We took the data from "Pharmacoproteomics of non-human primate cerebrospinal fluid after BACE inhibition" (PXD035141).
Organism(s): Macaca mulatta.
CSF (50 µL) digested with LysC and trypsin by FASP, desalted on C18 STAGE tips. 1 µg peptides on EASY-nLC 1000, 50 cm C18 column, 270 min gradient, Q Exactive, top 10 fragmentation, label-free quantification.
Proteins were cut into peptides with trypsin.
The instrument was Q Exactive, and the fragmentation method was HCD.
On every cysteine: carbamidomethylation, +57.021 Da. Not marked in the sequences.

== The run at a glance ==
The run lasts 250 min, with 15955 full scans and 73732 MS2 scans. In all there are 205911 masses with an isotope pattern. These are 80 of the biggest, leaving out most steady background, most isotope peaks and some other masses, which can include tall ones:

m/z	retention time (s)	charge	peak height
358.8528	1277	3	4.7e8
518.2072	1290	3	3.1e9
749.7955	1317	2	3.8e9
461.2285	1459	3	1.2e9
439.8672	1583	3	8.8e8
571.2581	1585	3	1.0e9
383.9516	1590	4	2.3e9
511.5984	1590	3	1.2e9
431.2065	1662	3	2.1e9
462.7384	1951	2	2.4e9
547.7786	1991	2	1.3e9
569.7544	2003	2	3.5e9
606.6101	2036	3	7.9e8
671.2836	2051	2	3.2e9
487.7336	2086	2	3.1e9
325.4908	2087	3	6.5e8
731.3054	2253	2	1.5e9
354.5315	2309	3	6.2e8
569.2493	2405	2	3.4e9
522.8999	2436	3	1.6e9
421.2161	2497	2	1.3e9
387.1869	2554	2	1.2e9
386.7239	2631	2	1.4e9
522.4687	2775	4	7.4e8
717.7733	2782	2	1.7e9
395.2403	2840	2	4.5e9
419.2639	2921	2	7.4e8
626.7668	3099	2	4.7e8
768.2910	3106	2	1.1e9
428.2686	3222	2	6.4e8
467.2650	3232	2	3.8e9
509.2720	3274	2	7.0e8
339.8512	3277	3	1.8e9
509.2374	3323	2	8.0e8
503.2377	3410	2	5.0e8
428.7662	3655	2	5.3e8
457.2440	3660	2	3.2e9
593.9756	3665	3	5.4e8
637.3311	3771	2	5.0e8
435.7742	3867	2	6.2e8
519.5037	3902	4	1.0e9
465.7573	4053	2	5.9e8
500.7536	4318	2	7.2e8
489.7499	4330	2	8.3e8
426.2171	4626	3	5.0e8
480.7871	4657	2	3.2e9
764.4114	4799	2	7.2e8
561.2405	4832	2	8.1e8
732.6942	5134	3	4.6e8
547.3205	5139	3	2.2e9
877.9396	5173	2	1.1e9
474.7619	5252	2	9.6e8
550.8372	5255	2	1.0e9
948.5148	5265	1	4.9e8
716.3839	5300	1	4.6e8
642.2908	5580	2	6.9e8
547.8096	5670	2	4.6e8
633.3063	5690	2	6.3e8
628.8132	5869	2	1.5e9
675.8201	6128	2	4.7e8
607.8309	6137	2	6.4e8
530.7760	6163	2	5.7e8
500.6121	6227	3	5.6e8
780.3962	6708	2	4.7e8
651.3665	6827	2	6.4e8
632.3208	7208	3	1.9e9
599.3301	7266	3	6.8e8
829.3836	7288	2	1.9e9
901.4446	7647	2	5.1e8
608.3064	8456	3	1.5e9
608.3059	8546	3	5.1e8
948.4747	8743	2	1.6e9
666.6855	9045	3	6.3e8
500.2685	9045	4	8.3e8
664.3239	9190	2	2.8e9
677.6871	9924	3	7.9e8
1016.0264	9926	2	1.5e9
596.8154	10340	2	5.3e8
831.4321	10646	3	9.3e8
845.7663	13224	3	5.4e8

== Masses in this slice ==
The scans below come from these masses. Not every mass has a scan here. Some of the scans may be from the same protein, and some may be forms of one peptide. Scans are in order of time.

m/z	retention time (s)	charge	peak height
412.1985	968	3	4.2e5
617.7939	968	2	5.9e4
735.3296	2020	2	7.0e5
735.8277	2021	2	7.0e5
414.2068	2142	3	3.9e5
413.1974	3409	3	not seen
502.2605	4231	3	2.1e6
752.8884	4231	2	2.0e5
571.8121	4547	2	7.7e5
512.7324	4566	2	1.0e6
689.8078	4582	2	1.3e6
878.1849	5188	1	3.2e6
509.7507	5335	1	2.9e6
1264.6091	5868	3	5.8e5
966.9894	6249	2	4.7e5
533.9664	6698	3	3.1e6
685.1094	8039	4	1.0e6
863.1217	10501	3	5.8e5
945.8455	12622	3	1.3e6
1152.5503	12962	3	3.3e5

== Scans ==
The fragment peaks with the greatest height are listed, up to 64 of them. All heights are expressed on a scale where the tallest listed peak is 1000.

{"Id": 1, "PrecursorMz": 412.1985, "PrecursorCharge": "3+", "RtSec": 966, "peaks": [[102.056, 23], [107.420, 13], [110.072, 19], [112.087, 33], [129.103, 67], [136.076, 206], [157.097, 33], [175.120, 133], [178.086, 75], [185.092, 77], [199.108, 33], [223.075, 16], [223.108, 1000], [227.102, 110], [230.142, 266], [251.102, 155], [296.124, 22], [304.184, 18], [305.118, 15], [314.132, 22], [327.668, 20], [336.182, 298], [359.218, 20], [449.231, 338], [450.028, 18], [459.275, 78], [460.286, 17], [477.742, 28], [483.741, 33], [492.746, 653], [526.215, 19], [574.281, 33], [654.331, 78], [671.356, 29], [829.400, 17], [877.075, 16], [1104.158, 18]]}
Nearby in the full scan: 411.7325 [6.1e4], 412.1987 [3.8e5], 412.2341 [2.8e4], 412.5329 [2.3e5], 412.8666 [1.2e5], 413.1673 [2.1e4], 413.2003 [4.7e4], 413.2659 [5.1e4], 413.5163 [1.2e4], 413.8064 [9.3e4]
Peptide call: SYSPEPDQRR - very high
Protein: Tripeptidyl-peptidase 1 (TPP1, F7BXH4)
Fragment matches: 175.12 (y(1)), 459.28 (y(3)), 230.14 (y(3)++), 671.36 (y(5)), 336.18 (y(5)++), 449.23 (y(7)++), 492.75 (y(8)++), 574.28 (y(9)++), 251.10 (b(2)), 654.33 (y(5)-NH3), 327.67 (y(5)-NH3++), 483.74 (y(8)-H2O++), 223.11 (a(2)), 157.10 (int. SP-CO), 185.09 (int. SP), 199.11 (int. PE-CO), 227.10 (int. PE), 296.12 (int. SPE-H2O), 314.13 (int. SPE), 102.06 (immonium E), 112.09 (immonium R-NH3), 136.08 (immonium Y)

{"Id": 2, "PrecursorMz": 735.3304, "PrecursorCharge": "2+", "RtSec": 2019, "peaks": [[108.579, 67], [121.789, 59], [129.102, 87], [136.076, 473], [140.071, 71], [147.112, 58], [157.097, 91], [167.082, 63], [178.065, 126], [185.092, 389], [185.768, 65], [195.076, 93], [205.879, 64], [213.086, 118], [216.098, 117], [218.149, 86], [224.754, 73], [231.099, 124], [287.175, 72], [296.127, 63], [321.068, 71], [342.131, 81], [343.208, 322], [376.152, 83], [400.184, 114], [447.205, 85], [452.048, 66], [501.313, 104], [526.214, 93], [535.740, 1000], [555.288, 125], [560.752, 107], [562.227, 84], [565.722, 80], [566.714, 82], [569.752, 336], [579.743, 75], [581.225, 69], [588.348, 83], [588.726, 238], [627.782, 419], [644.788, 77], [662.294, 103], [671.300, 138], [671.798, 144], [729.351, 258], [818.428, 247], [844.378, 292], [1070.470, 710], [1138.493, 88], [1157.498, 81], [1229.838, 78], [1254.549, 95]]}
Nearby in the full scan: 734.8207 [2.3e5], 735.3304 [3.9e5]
Peptide call: GASPSPEDSSPDAPR - very high
Protein: Pro-adrenomedullin (ADM, A0A5F7ZL85)
Fragment matches: 343.21 (y(3)), 555.29 (y(5)), 729.35 (y(7)), 844.38 (y(8)), 1070.47 (y(10)), 535.74 (y(10)++), 1157.50 (y(11)), 1254.55 (y(12)), 627.78 (y(12)++), 671.30 (y(13)++), 216.10 (b(3)), 400.18 (b(5)), 662.29 (y(13)-H2O++), 157.10 (int. SP-CO), 167.08 (int. SP-H2O), 185.09 (int. SP), 213.09 (int. PD), 342.13 (int. PED), 526.21 (int. PSPED), 671.80 (y(13)++ M+1)

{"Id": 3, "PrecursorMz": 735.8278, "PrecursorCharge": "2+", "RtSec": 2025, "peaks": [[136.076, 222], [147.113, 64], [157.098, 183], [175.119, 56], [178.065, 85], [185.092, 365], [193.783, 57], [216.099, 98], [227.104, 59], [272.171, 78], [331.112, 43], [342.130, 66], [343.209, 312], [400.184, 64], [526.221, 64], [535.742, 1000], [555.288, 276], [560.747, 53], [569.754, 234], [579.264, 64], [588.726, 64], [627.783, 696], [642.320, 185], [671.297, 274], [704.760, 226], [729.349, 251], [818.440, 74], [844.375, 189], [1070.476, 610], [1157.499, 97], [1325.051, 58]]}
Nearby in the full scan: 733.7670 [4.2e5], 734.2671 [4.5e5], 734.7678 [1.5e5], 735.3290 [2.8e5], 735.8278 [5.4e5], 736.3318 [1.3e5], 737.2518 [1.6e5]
Peptide call: GASPSPEDSSPDAPR with an M+1 precursor - very high
Protein: Pro-adrenomedullin (ADM, A0A5F7ZL85)
Fragment matches: 175.12 (y(1)), 272.17 (y(2)), 343.21 (y(3)), 555.29 (y(5)), 642.32 (y(6)), 729.35 (y(7)), 844.38 (y(8)), 1070.48 (y(10)), 535.74 (y(10)++), 1157.50 (y(11)), 579.26 (y(11)++), 627.78 (y(12)++), 671.30 (y(13)++), 216.10 (b(3)), 400.18 (b(5)), 157.10 (int. SP-CO), 185.09 (int. SP), 227.10 (int. PE), 342.13 (int. PED)

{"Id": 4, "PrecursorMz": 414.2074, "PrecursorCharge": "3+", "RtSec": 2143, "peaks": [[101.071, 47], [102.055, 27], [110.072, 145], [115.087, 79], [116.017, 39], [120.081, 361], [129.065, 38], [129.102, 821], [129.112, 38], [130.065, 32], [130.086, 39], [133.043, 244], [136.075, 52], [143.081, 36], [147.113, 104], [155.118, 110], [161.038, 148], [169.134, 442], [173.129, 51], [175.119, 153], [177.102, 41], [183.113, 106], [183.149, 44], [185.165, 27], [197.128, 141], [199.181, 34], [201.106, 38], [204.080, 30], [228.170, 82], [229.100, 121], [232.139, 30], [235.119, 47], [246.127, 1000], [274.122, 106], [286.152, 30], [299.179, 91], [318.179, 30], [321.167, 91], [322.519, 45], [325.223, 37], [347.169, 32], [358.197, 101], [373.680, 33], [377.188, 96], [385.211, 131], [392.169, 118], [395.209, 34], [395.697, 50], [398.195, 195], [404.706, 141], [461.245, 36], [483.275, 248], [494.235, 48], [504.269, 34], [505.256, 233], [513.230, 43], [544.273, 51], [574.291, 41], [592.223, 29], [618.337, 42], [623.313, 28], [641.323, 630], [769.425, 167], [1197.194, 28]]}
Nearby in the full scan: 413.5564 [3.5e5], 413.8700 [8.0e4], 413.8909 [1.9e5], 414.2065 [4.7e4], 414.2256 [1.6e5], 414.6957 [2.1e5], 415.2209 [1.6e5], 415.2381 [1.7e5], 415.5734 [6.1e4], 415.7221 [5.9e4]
Peptide call: no reliable match

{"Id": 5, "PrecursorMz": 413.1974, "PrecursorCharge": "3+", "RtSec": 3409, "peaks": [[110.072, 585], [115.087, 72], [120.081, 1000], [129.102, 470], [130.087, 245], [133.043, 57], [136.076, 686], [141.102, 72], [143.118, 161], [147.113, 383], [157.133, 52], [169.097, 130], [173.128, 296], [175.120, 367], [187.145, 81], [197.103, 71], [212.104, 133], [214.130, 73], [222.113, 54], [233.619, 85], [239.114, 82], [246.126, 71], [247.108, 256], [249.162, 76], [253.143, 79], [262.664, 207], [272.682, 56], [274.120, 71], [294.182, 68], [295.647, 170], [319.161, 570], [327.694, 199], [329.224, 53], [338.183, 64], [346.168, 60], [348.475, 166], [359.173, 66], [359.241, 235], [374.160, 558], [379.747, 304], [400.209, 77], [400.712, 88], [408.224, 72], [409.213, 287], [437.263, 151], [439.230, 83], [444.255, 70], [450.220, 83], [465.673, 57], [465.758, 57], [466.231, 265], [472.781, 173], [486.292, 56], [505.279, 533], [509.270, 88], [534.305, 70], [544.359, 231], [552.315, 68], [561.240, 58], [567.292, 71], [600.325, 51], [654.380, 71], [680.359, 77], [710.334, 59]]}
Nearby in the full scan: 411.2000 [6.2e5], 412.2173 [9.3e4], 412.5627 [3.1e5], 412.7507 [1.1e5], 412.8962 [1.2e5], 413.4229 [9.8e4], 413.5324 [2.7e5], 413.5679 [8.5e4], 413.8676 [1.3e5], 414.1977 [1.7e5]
Peptide call: GRCPFDPNFK - very high
Protein: Semaphorin-4B (SEMA4B, F7HP57)
Fragment matches: 147.11 (y(1)), 294.18 (y(2)), 408.22 (y(3)), 505.28 (y(4)), 253.14 (y(4)++), 214.13 (b(2)), 374.16 (b(3)), 129.10 (y(1)-H2O), 130.09 (y(1)-NH3), 197.10 (b(2)-NH3), 346.17 (a(3)), 359.17 (int. PNF), 120.08 (immonium F), 133.04 (immonium C(cam))

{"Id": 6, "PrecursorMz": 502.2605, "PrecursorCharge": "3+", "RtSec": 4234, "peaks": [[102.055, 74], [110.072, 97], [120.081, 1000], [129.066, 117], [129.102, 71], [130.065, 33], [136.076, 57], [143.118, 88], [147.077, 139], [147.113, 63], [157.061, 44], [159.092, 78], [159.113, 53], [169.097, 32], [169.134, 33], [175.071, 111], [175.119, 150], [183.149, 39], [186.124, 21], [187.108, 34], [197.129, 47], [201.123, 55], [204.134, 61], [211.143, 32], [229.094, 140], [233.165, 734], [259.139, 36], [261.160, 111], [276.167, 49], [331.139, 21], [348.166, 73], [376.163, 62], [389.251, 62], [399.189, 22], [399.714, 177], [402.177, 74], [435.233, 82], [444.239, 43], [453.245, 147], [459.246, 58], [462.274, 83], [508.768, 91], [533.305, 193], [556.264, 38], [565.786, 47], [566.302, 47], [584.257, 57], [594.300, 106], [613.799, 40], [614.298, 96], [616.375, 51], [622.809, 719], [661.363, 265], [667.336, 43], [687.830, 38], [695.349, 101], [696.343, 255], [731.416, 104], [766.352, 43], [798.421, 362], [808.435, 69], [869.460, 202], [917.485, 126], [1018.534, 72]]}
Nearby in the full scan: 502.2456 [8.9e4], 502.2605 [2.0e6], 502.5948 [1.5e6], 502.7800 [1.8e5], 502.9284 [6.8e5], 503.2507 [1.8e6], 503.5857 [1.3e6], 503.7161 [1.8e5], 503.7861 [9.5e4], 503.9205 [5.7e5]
Peptide call: LFGGNFAHQASVTR - very high
Protein: Tripeptidyl-peptidase 1 (TPP1, F7BXH4)
Fragment matches: 175.12 (y(1)), 276.17 (y(2)), 533.31 (y(5)), 661.36 (y(6)), 798.42 (y(7)), 399.71 (y(7)++), 869.46 (y(8)), 435.23 (y(8)++), 508.77 (y(9)++), 565.79 (y(10)++), 594.30 (y(11)++), 622.81 (y(12)++), 696.34 (y(13)++), 261.16 (b(2)), 259.14 (y(2)-NH3), 613.80 (y(12)-H2O++), 614.30 (y(12)-NH3++), 687.83 (y(13)-NH3++), 233.17 (a(2)), 159.11 (int. SV-CO), 169.10 (int. SV-H2O), 187.11 (int. SV), 201.12 (int. VT), 229.09 (int. GGN), 376.16 (int. FGGN), 110.07 (immonium H), 120.08 (immonium F)

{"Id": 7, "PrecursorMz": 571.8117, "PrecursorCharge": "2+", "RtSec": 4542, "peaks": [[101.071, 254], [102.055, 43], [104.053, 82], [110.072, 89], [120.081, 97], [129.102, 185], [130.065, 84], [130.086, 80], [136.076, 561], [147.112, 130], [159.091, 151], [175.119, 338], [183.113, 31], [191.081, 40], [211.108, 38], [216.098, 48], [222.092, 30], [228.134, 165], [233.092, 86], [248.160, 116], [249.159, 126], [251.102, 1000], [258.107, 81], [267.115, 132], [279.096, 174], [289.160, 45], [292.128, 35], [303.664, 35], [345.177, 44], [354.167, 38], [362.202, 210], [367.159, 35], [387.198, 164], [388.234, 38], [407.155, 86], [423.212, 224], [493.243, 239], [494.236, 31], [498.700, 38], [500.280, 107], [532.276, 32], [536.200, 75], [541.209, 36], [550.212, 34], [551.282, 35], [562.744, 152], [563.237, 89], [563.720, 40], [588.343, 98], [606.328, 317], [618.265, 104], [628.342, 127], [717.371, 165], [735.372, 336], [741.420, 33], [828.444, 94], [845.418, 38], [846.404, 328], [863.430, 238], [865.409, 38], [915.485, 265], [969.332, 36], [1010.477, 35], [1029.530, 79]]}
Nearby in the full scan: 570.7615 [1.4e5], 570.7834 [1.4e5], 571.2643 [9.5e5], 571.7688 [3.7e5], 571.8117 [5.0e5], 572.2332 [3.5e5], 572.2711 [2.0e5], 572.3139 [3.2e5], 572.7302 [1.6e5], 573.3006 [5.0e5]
Peptide call: INSSLQLPDR - very high
Protein: Semaphorin-4B (SEMA4B, F7HP57)
Fragment matches: 175.12 (y(1)), 387.20 (y(3)), 500.28 (y(4)), 628.34 (y(5)), 741.42 (y(6)), 828.44 (y(7)), 915.49 (y(8)), 1029.53 (y(9)), 228.13 (b(2)), 211.11 (b(2)-NH3), 101.07 (immonium Q)

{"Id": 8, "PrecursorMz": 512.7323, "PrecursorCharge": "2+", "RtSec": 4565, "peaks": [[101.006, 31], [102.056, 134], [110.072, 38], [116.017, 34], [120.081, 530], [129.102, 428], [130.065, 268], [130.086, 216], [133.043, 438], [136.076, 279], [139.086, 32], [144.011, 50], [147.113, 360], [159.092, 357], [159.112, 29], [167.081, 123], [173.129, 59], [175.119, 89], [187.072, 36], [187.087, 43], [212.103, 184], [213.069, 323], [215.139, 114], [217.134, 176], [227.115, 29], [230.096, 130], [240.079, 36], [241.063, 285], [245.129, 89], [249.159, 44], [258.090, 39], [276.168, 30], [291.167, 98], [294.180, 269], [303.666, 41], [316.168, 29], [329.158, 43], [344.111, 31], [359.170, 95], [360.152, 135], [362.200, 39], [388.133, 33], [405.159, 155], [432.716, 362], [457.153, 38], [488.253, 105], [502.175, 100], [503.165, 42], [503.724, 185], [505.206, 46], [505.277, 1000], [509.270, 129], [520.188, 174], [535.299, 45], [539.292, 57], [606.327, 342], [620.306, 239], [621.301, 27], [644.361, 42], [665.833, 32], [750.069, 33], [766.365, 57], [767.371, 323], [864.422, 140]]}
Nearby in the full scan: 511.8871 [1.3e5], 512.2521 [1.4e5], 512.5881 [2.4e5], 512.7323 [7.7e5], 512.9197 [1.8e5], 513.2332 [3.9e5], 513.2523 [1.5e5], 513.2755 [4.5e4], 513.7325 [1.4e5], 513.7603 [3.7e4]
Relative to scan 5, the neutral mass is about 213.12 Da lighter. The peaks in common include that scan's y(1), y(2) and y(4).
Peptide call: CPFDPNFK - very high
Protein: Semaphorin-4B (SEMA4B, F7HP57)
Fragment matches: 147.11 (y(1)), 294.18 (y(2)), 505.28 (y(4)), 620.31 (y(5)), 767.37 (y(6)), 864.42 (y(7)), 432.72 (y(7)++), 258.09 (b(2)), 405.16 (b(3)), 520.19 (b(4)), 129.10 (y(1)-H2O), 130.09 (y(1)-NH3), 276.17 (y(2)-H2O), 488.25 (y(4)-NH3), 240.08 (b(2)-H2O), 502.18 (b(4)-H2O), 133.04 (a(1)), 230.10 (a(2)), 503.72 (p-H2O++), 212.10 (int. PN), 217.13 (int. PF-CO), 245.13 (int. PF), 359.17 (int. PNF), 360.15 (int. PFD), 120.08 (immonium F)

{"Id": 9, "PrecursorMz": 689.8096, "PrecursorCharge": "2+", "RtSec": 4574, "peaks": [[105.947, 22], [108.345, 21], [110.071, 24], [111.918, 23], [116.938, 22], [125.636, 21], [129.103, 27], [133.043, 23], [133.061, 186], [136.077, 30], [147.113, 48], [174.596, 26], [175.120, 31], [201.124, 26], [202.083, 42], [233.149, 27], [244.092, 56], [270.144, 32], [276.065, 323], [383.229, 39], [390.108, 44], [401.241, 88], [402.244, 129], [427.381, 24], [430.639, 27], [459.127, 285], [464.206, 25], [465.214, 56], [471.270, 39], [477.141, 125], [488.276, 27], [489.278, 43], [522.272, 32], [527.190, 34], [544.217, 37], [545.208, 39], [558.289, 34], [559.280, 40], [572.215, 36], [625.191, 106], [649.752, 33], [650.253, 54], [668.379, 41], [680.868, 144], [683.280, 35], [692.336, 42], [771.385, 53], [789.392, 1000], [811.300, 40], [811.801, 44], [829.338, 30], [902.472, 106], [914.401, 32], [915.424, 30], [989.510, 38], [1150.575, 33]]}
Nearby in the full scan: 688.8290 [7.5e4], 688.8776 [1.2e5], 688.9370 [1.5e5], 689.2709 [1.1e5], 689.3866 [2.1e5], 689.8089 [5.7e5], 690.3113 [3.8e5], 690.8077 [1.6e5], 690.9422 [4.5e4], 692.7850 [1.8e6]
Peptide call: DCNSLPGGLGTCK - very high
Protein: receptor protein-tyrosine kinase (EPHA5, F7GJT5)
Fragment matches: 147.11 (y(1)), 465.21 (y(4)), 692.34 (y(7)), 789.39 (y(8)), 902.47 (y(9)), 989.51 (y(10)), 276.07 (b(2)), 390.11 (b(3)), 477.14 (b(4)), 914.40 (b(9)), 129.10 (y(1)-H2O), 771.39 (y(8)-H2O), 459.13 (b(4)-H2O), 572.22 (b(5)-H2O), 201.12 (int. SL), 202.08 (int. NS), 133.04 (immonium C(cam))

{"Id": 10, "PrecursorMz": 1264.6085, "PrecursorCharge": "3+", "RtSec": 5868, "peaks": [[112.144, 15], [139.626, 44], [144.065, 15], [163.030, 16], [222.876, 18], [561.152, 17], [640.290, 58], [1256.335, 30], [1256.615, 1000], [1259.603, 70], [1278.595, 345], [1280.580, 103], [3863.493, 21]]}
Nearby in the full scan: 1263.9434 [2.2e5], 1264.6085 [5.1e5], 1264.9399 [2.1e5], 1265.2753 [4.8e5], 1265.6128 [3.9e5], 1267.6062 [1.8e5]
Peptide call: CPFDPNFKSTALVVDGELYTGTVSSFQGNDPAISR with an M+2 precursor - low
Protein: Semaphorin-4B (SEMA4B, F7HP57), if the peptide is right
Fragment matches: 1278.60 (y(12)), 1256.62 (b(23)++)

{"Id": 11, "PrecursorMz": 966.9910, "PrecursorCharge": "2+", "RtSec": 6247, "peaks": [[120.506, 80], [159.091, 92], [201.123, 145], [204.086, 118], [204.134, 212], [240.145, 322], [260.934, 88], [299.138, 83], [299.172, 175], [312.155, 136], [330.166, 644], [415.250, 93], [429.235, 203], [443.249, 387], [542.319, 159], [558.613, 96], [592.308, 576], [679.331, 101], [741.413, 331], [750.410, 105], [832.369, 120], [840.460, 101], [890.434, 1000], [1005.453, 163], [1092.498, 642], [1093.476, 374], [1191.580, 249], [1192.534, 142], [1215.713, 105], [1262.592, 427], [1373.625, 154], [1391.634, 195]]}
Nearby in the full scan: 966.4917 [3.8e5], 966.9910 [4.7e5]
Peptide call: LSELVQAVSDPNSPQYGK with an M+1 precursor - very high
Protein: Tripeptidyl-peptidase 1 (TPP1, F7BXH4)
Fragment matches: 204.13 (y(2)), 592.31 (y(5)), 890.43 (y(8)), 1005.45 (y(9)), 1092.50 (y(10)), 1262.59 (y(12)), 201.12 (b(2)), 330.17 (b(3)), 443.25 (b(4)), 542.32 (b(5)), 741.41 (b(7)), 1373.63 (y(13)-NH3), 312.16 (b(3)-H2O), 299.17 (int. VQA), 429.24 (int. SELV)

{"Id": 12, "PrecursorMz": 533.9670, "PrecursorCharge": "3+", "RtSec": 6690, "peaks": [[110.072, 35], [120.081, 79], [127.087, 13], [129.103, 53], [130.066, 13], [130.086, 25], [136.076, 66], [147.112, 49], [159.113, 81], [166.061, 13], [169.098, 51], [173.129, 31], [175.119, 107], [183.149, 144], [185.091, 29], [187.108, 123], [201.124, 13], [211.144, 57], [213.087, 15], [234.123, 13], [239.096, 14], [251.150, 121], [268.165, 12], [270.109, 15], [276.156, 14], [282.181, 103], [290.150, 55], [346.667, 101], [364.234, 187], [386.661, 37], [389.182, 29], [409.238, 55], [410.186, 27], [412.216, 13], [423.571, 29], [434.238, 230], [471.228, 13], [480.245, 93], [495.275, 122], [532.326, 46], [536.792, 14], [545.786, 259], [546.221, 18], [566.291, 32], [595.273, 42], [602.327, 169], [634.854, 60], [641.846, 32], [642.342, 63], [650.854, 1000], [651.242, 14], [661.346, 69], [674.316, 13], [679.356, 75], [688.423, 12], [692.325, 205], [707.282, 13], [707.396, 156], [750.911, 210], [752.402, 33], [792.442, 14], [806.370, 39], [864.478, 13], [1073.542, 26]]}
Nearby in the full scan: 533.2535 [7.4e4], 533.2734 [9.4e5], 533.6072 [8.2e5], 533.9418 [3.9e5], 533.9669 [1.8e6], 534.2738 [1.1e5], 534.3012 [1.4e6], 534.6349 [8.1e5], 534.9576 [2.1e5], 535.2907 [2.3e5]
Peptide call: VSLPLGSEERPFLR - very high
Protein: Semaphorin-4B (SEMA4B, F7HP57)
Fragment matches: 175.12 (y(1)), 532.33 (y(4)), 688.42 (y(5)), 409.24 (y(6)++), 545.79 (y(9)++), 602.33 (y(10)++), 650.85 (y(11)++), 434.24 (y(11)+++), 707.40 (y(12)++), 750.91 (y(13)++), 187.11 (b(2)), 1073.54 (y(9)-NH3), 641.85 (y(11)-H2O++), 642.34 (y(11)-NH3++), 169.10 (b(2)-H2O), 282.18 (b(3)-H2O), 159.11 (a(2)), 173.13 (int. SL-CO), 183.15 (int. LP-CO), 201.12 (int. SL), 211.14 (int. LP), 268.17 (int. PLG), 120.08 (immonium F)
Likely co-fragmented peptide: IHIMPSLNPDGFEK, 3+, precursor 533.27. Ions: 147.11 (y(1)), 251.15 (b(2)), 276.16 (y(2)), 364.23 (b(3)), 480.25 (y(4)), 495.28 (b(4)), 595.27 (y(5)), 679.36 (b(6)), 692.33 (y(6)), 792.44 (b(7)), 806.37 (y(7))

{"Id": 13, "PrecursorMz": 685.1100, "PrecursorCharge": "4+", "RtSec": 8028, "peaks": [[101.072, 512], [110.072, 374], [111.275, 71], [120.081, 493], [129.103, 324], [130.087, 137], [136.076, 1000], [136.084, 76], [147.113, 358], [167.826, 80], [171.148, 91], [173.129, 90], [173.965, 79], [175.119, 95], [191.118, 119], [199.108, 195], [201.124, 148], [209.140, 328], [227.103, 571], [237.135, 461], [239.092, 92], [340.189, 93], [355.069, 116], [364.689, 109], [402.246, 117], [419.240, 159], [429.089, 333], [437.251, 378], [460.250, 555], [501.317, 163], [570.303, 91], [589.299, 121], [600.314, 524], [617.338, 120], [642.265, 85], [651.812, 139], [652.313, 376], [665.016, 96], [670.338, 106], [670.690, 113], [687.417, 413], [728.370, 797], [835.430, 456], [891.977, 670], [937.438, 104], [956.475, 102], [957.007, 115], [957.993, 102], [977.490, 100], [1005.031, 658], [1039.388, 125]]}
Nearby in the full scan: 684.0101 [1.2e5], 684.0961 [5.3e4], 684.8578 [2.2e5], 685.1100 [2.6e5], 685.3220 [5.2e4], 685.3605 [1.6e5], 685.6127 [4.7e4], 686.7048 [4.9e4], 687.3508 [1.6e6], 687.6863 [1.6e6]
Peptide call: HVSLYQPELATRPWIQDIEGANAK with an M+1 precursor - high
Protein: Semaphorin-4B (SEMA4B, F7HP57)
Fragment matches: 147.11 (y(1)), 460.25 (y(5)), 589.30 (y(6)), 835.43 (y(15)++), 891.98 (y(16)++), 1005.03 (y(18)++), 237.14 (b(2)), 437.25 (b(4)), 600.31 (b(5)), 728.37 (b(6)), 364.69 (b(6)++), 129.10 (y(1)-H2O), 130.09 (y(1)-NH3), 201.12 (y(2)-NH3), 419.24 (b(4)-H2O), 937.44 (b(8)-NH3), 209.14 (a(2)), 199.11 (int. PE-CO), 227.10 (int. PE), 340.19 (int. PEL), 101.07 (immonium Q), 110.07 (immonium H), 136.08 (immonium Y)

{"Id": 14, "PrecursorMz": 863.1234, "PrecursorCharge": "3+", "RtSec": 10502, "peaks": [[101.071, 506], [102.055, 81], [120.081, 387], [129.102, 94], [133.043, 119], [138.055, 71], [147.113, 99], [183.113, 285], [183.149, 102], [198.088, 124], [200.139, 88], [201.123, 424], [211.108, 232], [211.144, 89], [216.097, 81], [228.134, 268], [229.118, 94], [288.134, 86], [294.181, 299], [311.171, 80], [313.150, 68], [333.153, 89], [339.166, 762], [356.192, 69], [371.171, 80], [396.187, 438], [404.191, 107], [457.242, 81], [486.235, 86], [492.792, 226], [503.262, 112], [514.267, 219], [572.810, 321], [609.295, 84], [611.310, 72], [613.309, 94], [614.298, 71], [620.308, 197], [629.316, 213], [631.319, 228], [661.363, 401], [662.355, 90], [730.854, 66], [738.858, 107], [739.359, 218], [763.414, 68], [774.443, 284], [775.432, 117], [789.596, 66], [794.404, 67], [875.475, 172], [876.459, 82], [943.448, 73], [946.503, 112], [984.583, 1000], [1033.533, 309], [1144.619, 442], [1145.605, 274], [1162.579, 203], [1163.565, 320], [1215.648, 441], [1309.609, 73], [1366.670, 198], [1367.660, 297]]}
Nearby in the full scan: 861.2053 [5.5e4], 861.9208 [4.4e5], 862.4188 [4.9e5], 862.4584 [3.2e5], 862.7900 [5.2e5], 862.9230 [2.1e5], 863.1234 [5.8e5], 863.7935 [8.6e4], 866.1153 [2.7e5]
Peptide call: QVQFQPNTVNTLACPLLSNLATR with an M+2 precursor - high
Protein: Semaphorin-4B (SEMA4B, F7HP57)
Fragment matches: 661.36 (y(6)), 774.44 (y(7)), 984.58 (y(9)), 492.79 (y(9)++), 1144.62 (y(10)), 572.81 (y(10)++), 1215.65 (y(11)), 228.13 (b(2)), 356.19 (b(3)), 503.26 (b(4)), 631.32 (b(5)), 763.41 (y(14)-H2O++), 1033.53 (y(19)-NH3++), 211.11 (b(2)-NH3), 339.17 (b(3)-NH3), 486.24 (b(4)-NH3), 613.31 (b(5)-H2O), 614.30 (b(5)-NH3), 101.07 (a(1)), 200.14 (a(2)), 183.11 (int. TV-H2O), 183.15 (int. PL-CO), 198.09 (int. NT-H2O), 201.12 (int. TV), 211.14 (int. PL), 216.10 (int. NT), 313.15 (int. PNT), 371.17 (int. CPL), 404.19 (int. QFQ), 120.08 (immonium F), 133.04 (immonium C(cam))

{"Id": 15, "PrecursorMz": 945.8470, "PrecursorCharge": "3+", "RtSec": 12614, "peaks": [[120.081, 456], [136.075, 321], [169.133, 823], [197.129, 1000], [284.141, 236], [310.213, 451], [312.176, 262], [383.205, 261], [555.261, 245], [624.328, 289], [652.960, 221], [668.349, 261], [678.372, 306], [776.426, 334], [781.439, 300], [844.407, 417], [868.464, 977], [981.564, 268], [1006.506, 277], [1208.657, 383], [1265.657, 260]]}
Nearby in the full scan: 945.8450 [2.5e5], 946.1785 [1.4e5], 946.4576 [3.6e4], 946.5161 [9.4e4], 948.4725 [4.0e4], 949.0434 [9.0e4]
Peptide call: VPIPWVSGTSASTPVFGGLLSLINEHR with an M+1 precursor - high
Protein: Tripeptidyl-peptidase 1 (TPP1, F7BXH4)
Fragment matches: 312.18 (y(2)), 555.26 (y(4)), 668.35 (y(5)), 781.44 (y(6)), 868.46 (y(7)), 981.56 (y(8)), 1208.66 (y(11)), 678.37 (y(12)++), 776.43 (y(14)++), 197.13 (b(2)), 310.21 (b(3)), 1265.66 (b(13)-H2O), 169.13 (a(2)), 284.14 (int. PW), 383.21 (int. PWV), 120.08 (immonium F)

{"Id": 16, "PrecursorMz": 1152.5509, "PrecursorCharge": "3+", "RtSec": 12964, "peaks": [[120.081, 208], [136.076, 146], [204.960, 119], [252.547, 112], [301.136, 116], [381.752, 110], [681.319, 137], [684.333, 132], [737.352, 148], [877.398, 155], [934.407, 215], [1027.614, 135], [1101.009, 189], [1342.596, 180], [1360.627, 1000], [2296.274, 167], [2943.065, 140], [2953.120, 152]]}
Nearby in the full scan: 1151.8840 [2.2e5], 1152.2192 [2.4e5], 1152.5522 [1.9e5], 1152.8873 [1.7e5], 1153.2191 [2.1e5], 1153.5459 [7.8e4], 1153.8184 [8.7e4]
Peptide call: TESSLNWLQDPAFVASAYIPESLGSLQGDDDK with an M+2 precursor - low
Protein: Semaphorin-4B (SEMA4B, F7HP57), if the peptide is right
Fragment matches: 877.40 (y(8)), 934.41 (y(9)), 1360.63 (y(13)), 737.35 (y(14)++), 1342.60 (y(13)-H2O), 120.08 (immonium F), 136.08 (immonium Y)

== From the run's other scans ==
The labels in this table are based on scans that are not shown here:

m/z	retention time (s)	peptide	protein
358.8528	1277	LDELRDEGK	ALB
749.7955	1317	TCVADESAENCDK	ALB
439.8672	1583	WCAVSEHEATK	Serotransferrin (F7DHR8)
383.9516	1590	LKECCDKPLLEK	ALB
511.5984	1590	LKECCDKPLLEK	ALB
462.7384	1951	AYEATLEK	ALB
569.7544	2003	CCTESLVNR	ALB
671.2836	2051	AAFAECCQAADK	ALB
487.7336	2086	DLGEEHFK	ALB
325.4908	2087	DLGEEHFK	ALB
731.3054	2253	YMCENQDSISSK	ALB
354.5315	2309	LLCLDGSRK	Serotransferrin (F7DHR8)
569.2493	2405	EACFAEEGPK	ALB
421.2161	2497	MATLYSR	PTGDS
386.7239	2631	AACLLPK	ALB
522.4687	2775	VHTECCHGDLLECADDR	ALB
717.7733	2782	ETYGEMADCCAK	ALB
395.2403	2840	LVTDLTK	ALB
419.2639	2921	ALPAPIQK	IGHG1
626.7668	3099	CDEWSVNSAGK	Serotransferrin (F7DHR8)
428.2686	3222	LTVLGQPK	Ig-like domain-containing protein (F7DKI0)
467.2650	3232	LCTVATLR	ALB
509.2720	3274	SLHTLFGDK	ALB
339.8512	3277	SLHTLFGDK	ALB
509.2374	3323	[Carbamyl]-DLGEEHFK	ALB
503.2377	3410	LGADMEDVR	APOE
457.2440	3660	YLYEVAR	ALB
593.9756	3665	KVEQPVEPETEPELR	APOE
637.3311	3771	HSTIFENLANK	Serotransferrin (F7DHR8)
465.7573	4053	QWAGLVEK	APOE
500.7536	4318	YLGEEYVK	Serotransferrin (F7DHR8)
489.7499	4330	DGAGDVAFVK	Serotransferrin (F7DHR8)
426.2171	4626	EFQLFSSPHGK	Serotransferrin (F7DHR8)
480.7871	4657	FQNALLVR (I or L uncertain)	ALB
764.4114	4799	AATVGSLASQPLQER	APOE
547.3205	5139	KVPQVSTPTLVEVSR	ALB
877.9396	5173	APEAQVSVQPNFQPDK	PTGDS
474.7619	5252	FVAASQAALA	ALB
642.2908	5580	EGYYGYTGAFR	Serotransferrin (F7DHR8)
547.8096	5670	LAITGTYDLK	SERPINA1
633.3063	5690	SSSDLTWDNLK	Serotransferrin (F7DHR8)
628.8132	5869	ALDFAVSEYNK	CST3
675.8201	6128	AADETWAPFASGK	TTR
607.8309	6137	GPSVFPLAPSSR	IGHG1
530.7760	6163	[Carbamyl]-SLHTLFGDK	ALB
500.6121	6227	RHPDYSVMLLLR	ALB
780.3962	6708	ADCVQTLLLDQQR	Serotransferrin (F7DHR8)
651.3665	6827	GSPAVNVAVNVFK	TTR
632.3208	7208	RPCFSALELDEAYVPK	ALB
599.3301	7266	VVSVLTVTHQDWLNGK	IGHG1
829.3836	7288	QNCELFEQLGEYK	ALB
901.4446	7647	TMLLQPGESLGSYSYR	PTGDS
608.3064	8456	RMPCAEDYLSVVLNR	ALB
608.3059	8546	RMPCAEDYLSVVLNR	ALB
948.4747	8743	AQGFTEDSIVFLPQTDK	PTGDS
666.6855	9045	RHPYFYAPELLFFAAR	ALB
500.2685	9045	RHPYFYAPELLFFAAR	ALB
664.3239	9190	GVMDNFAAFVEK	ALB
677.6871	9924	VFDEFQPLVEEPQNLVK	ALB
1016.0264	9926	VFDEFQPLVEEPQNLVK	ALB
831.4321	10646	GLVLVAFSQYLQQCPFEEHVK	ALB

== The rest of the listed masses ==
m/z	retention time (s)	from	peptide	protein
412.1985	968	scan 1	SYSPEPDQRR	TPP1
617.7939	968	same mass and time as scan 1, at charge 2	SYSPEPDQRR	TPP1
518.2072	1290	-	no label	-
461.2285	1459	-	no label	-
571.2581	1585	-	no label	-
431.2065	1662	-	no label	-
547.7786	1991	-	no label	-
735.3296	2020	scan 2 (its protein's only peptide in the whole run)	GASPSPEDSSPDAPR	ADM (rests on one peptide)
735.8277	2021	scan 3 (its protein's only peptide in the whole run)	GASPSPEDSSPDAPR with an M+1 precursor	ADM (rests on one peptide)
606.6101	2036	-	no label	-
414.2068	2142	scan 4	no label	-
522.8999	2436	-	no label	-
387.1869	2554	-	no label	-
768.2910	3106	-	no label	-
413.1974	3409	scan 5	GRCPFDPNFK	SEMA4B
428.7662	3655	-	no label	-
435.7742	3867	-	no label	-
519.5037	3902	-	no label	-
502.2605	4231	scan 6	LFGGNFAHQASVTR	TPP1
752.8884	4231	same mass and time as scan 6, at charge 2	LFGGNFAHQASVTR	TPP1
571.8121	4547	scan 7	INSSLQLPDR	SEMA4B
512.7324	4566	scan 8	CPFDPNFK	SEMA4B
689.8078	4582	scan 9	DCNSLPGGLGTCK	EPHA5
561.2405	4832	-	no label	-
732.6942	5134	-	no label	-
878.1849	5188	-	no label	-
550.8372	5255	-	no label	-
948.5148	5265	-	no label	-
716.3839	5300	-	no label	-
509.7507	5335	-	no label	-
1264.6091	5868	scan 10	CPFDPNFKSTALVVDGELYTGTVSSFQGNDPAISR with an M+2 precursor (uncertain)	SEMA4B, if the peptide is right
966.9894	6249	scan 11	LSELVQAVSDPNSPQYGK with an M+1 precursor	TPP1
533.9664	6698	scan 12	VSLPLGSEERPFLR	SEMA4B
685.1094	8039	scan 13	HVSLYQPELATRPWIQDIEGANAK with an M+1 precursor	SEMA4B
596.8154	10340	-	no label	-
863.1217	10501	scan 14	QVQFQPNTVNTLACPLLSNLATR with an M+2 precursor	SEMA4B
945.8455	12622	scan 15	VPIPWVSGTSASTPVFGGLLSLINEHR with an M+1 precursor	TPP1
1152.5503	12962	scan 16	TESSLNWLQDPAFVASAYIPESLGSLQGDDDK with an M+2 precursor (uncertain)	SEMA4B, if the peptide is right
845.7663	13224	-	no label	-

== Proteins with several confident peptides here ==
- Scans 1, 6, 11 and 15: 4 peptides of Tripeptidyl-peptidase 1 (TPP1, F7BXH4). These scans cover residues 29-38, 70-87, 255-268 and 475-501 of its 572 residues.
- Scans 5, 7, 8, 12, 13 and 14: 6 peptides of Semaphorin-4B (SEMA4B, F7HP57). These scans cover residues 42-55, 177-186, 403-412, 546-569 and 592-614 of its 831 residues. Scans 10 and 16 may belong here too.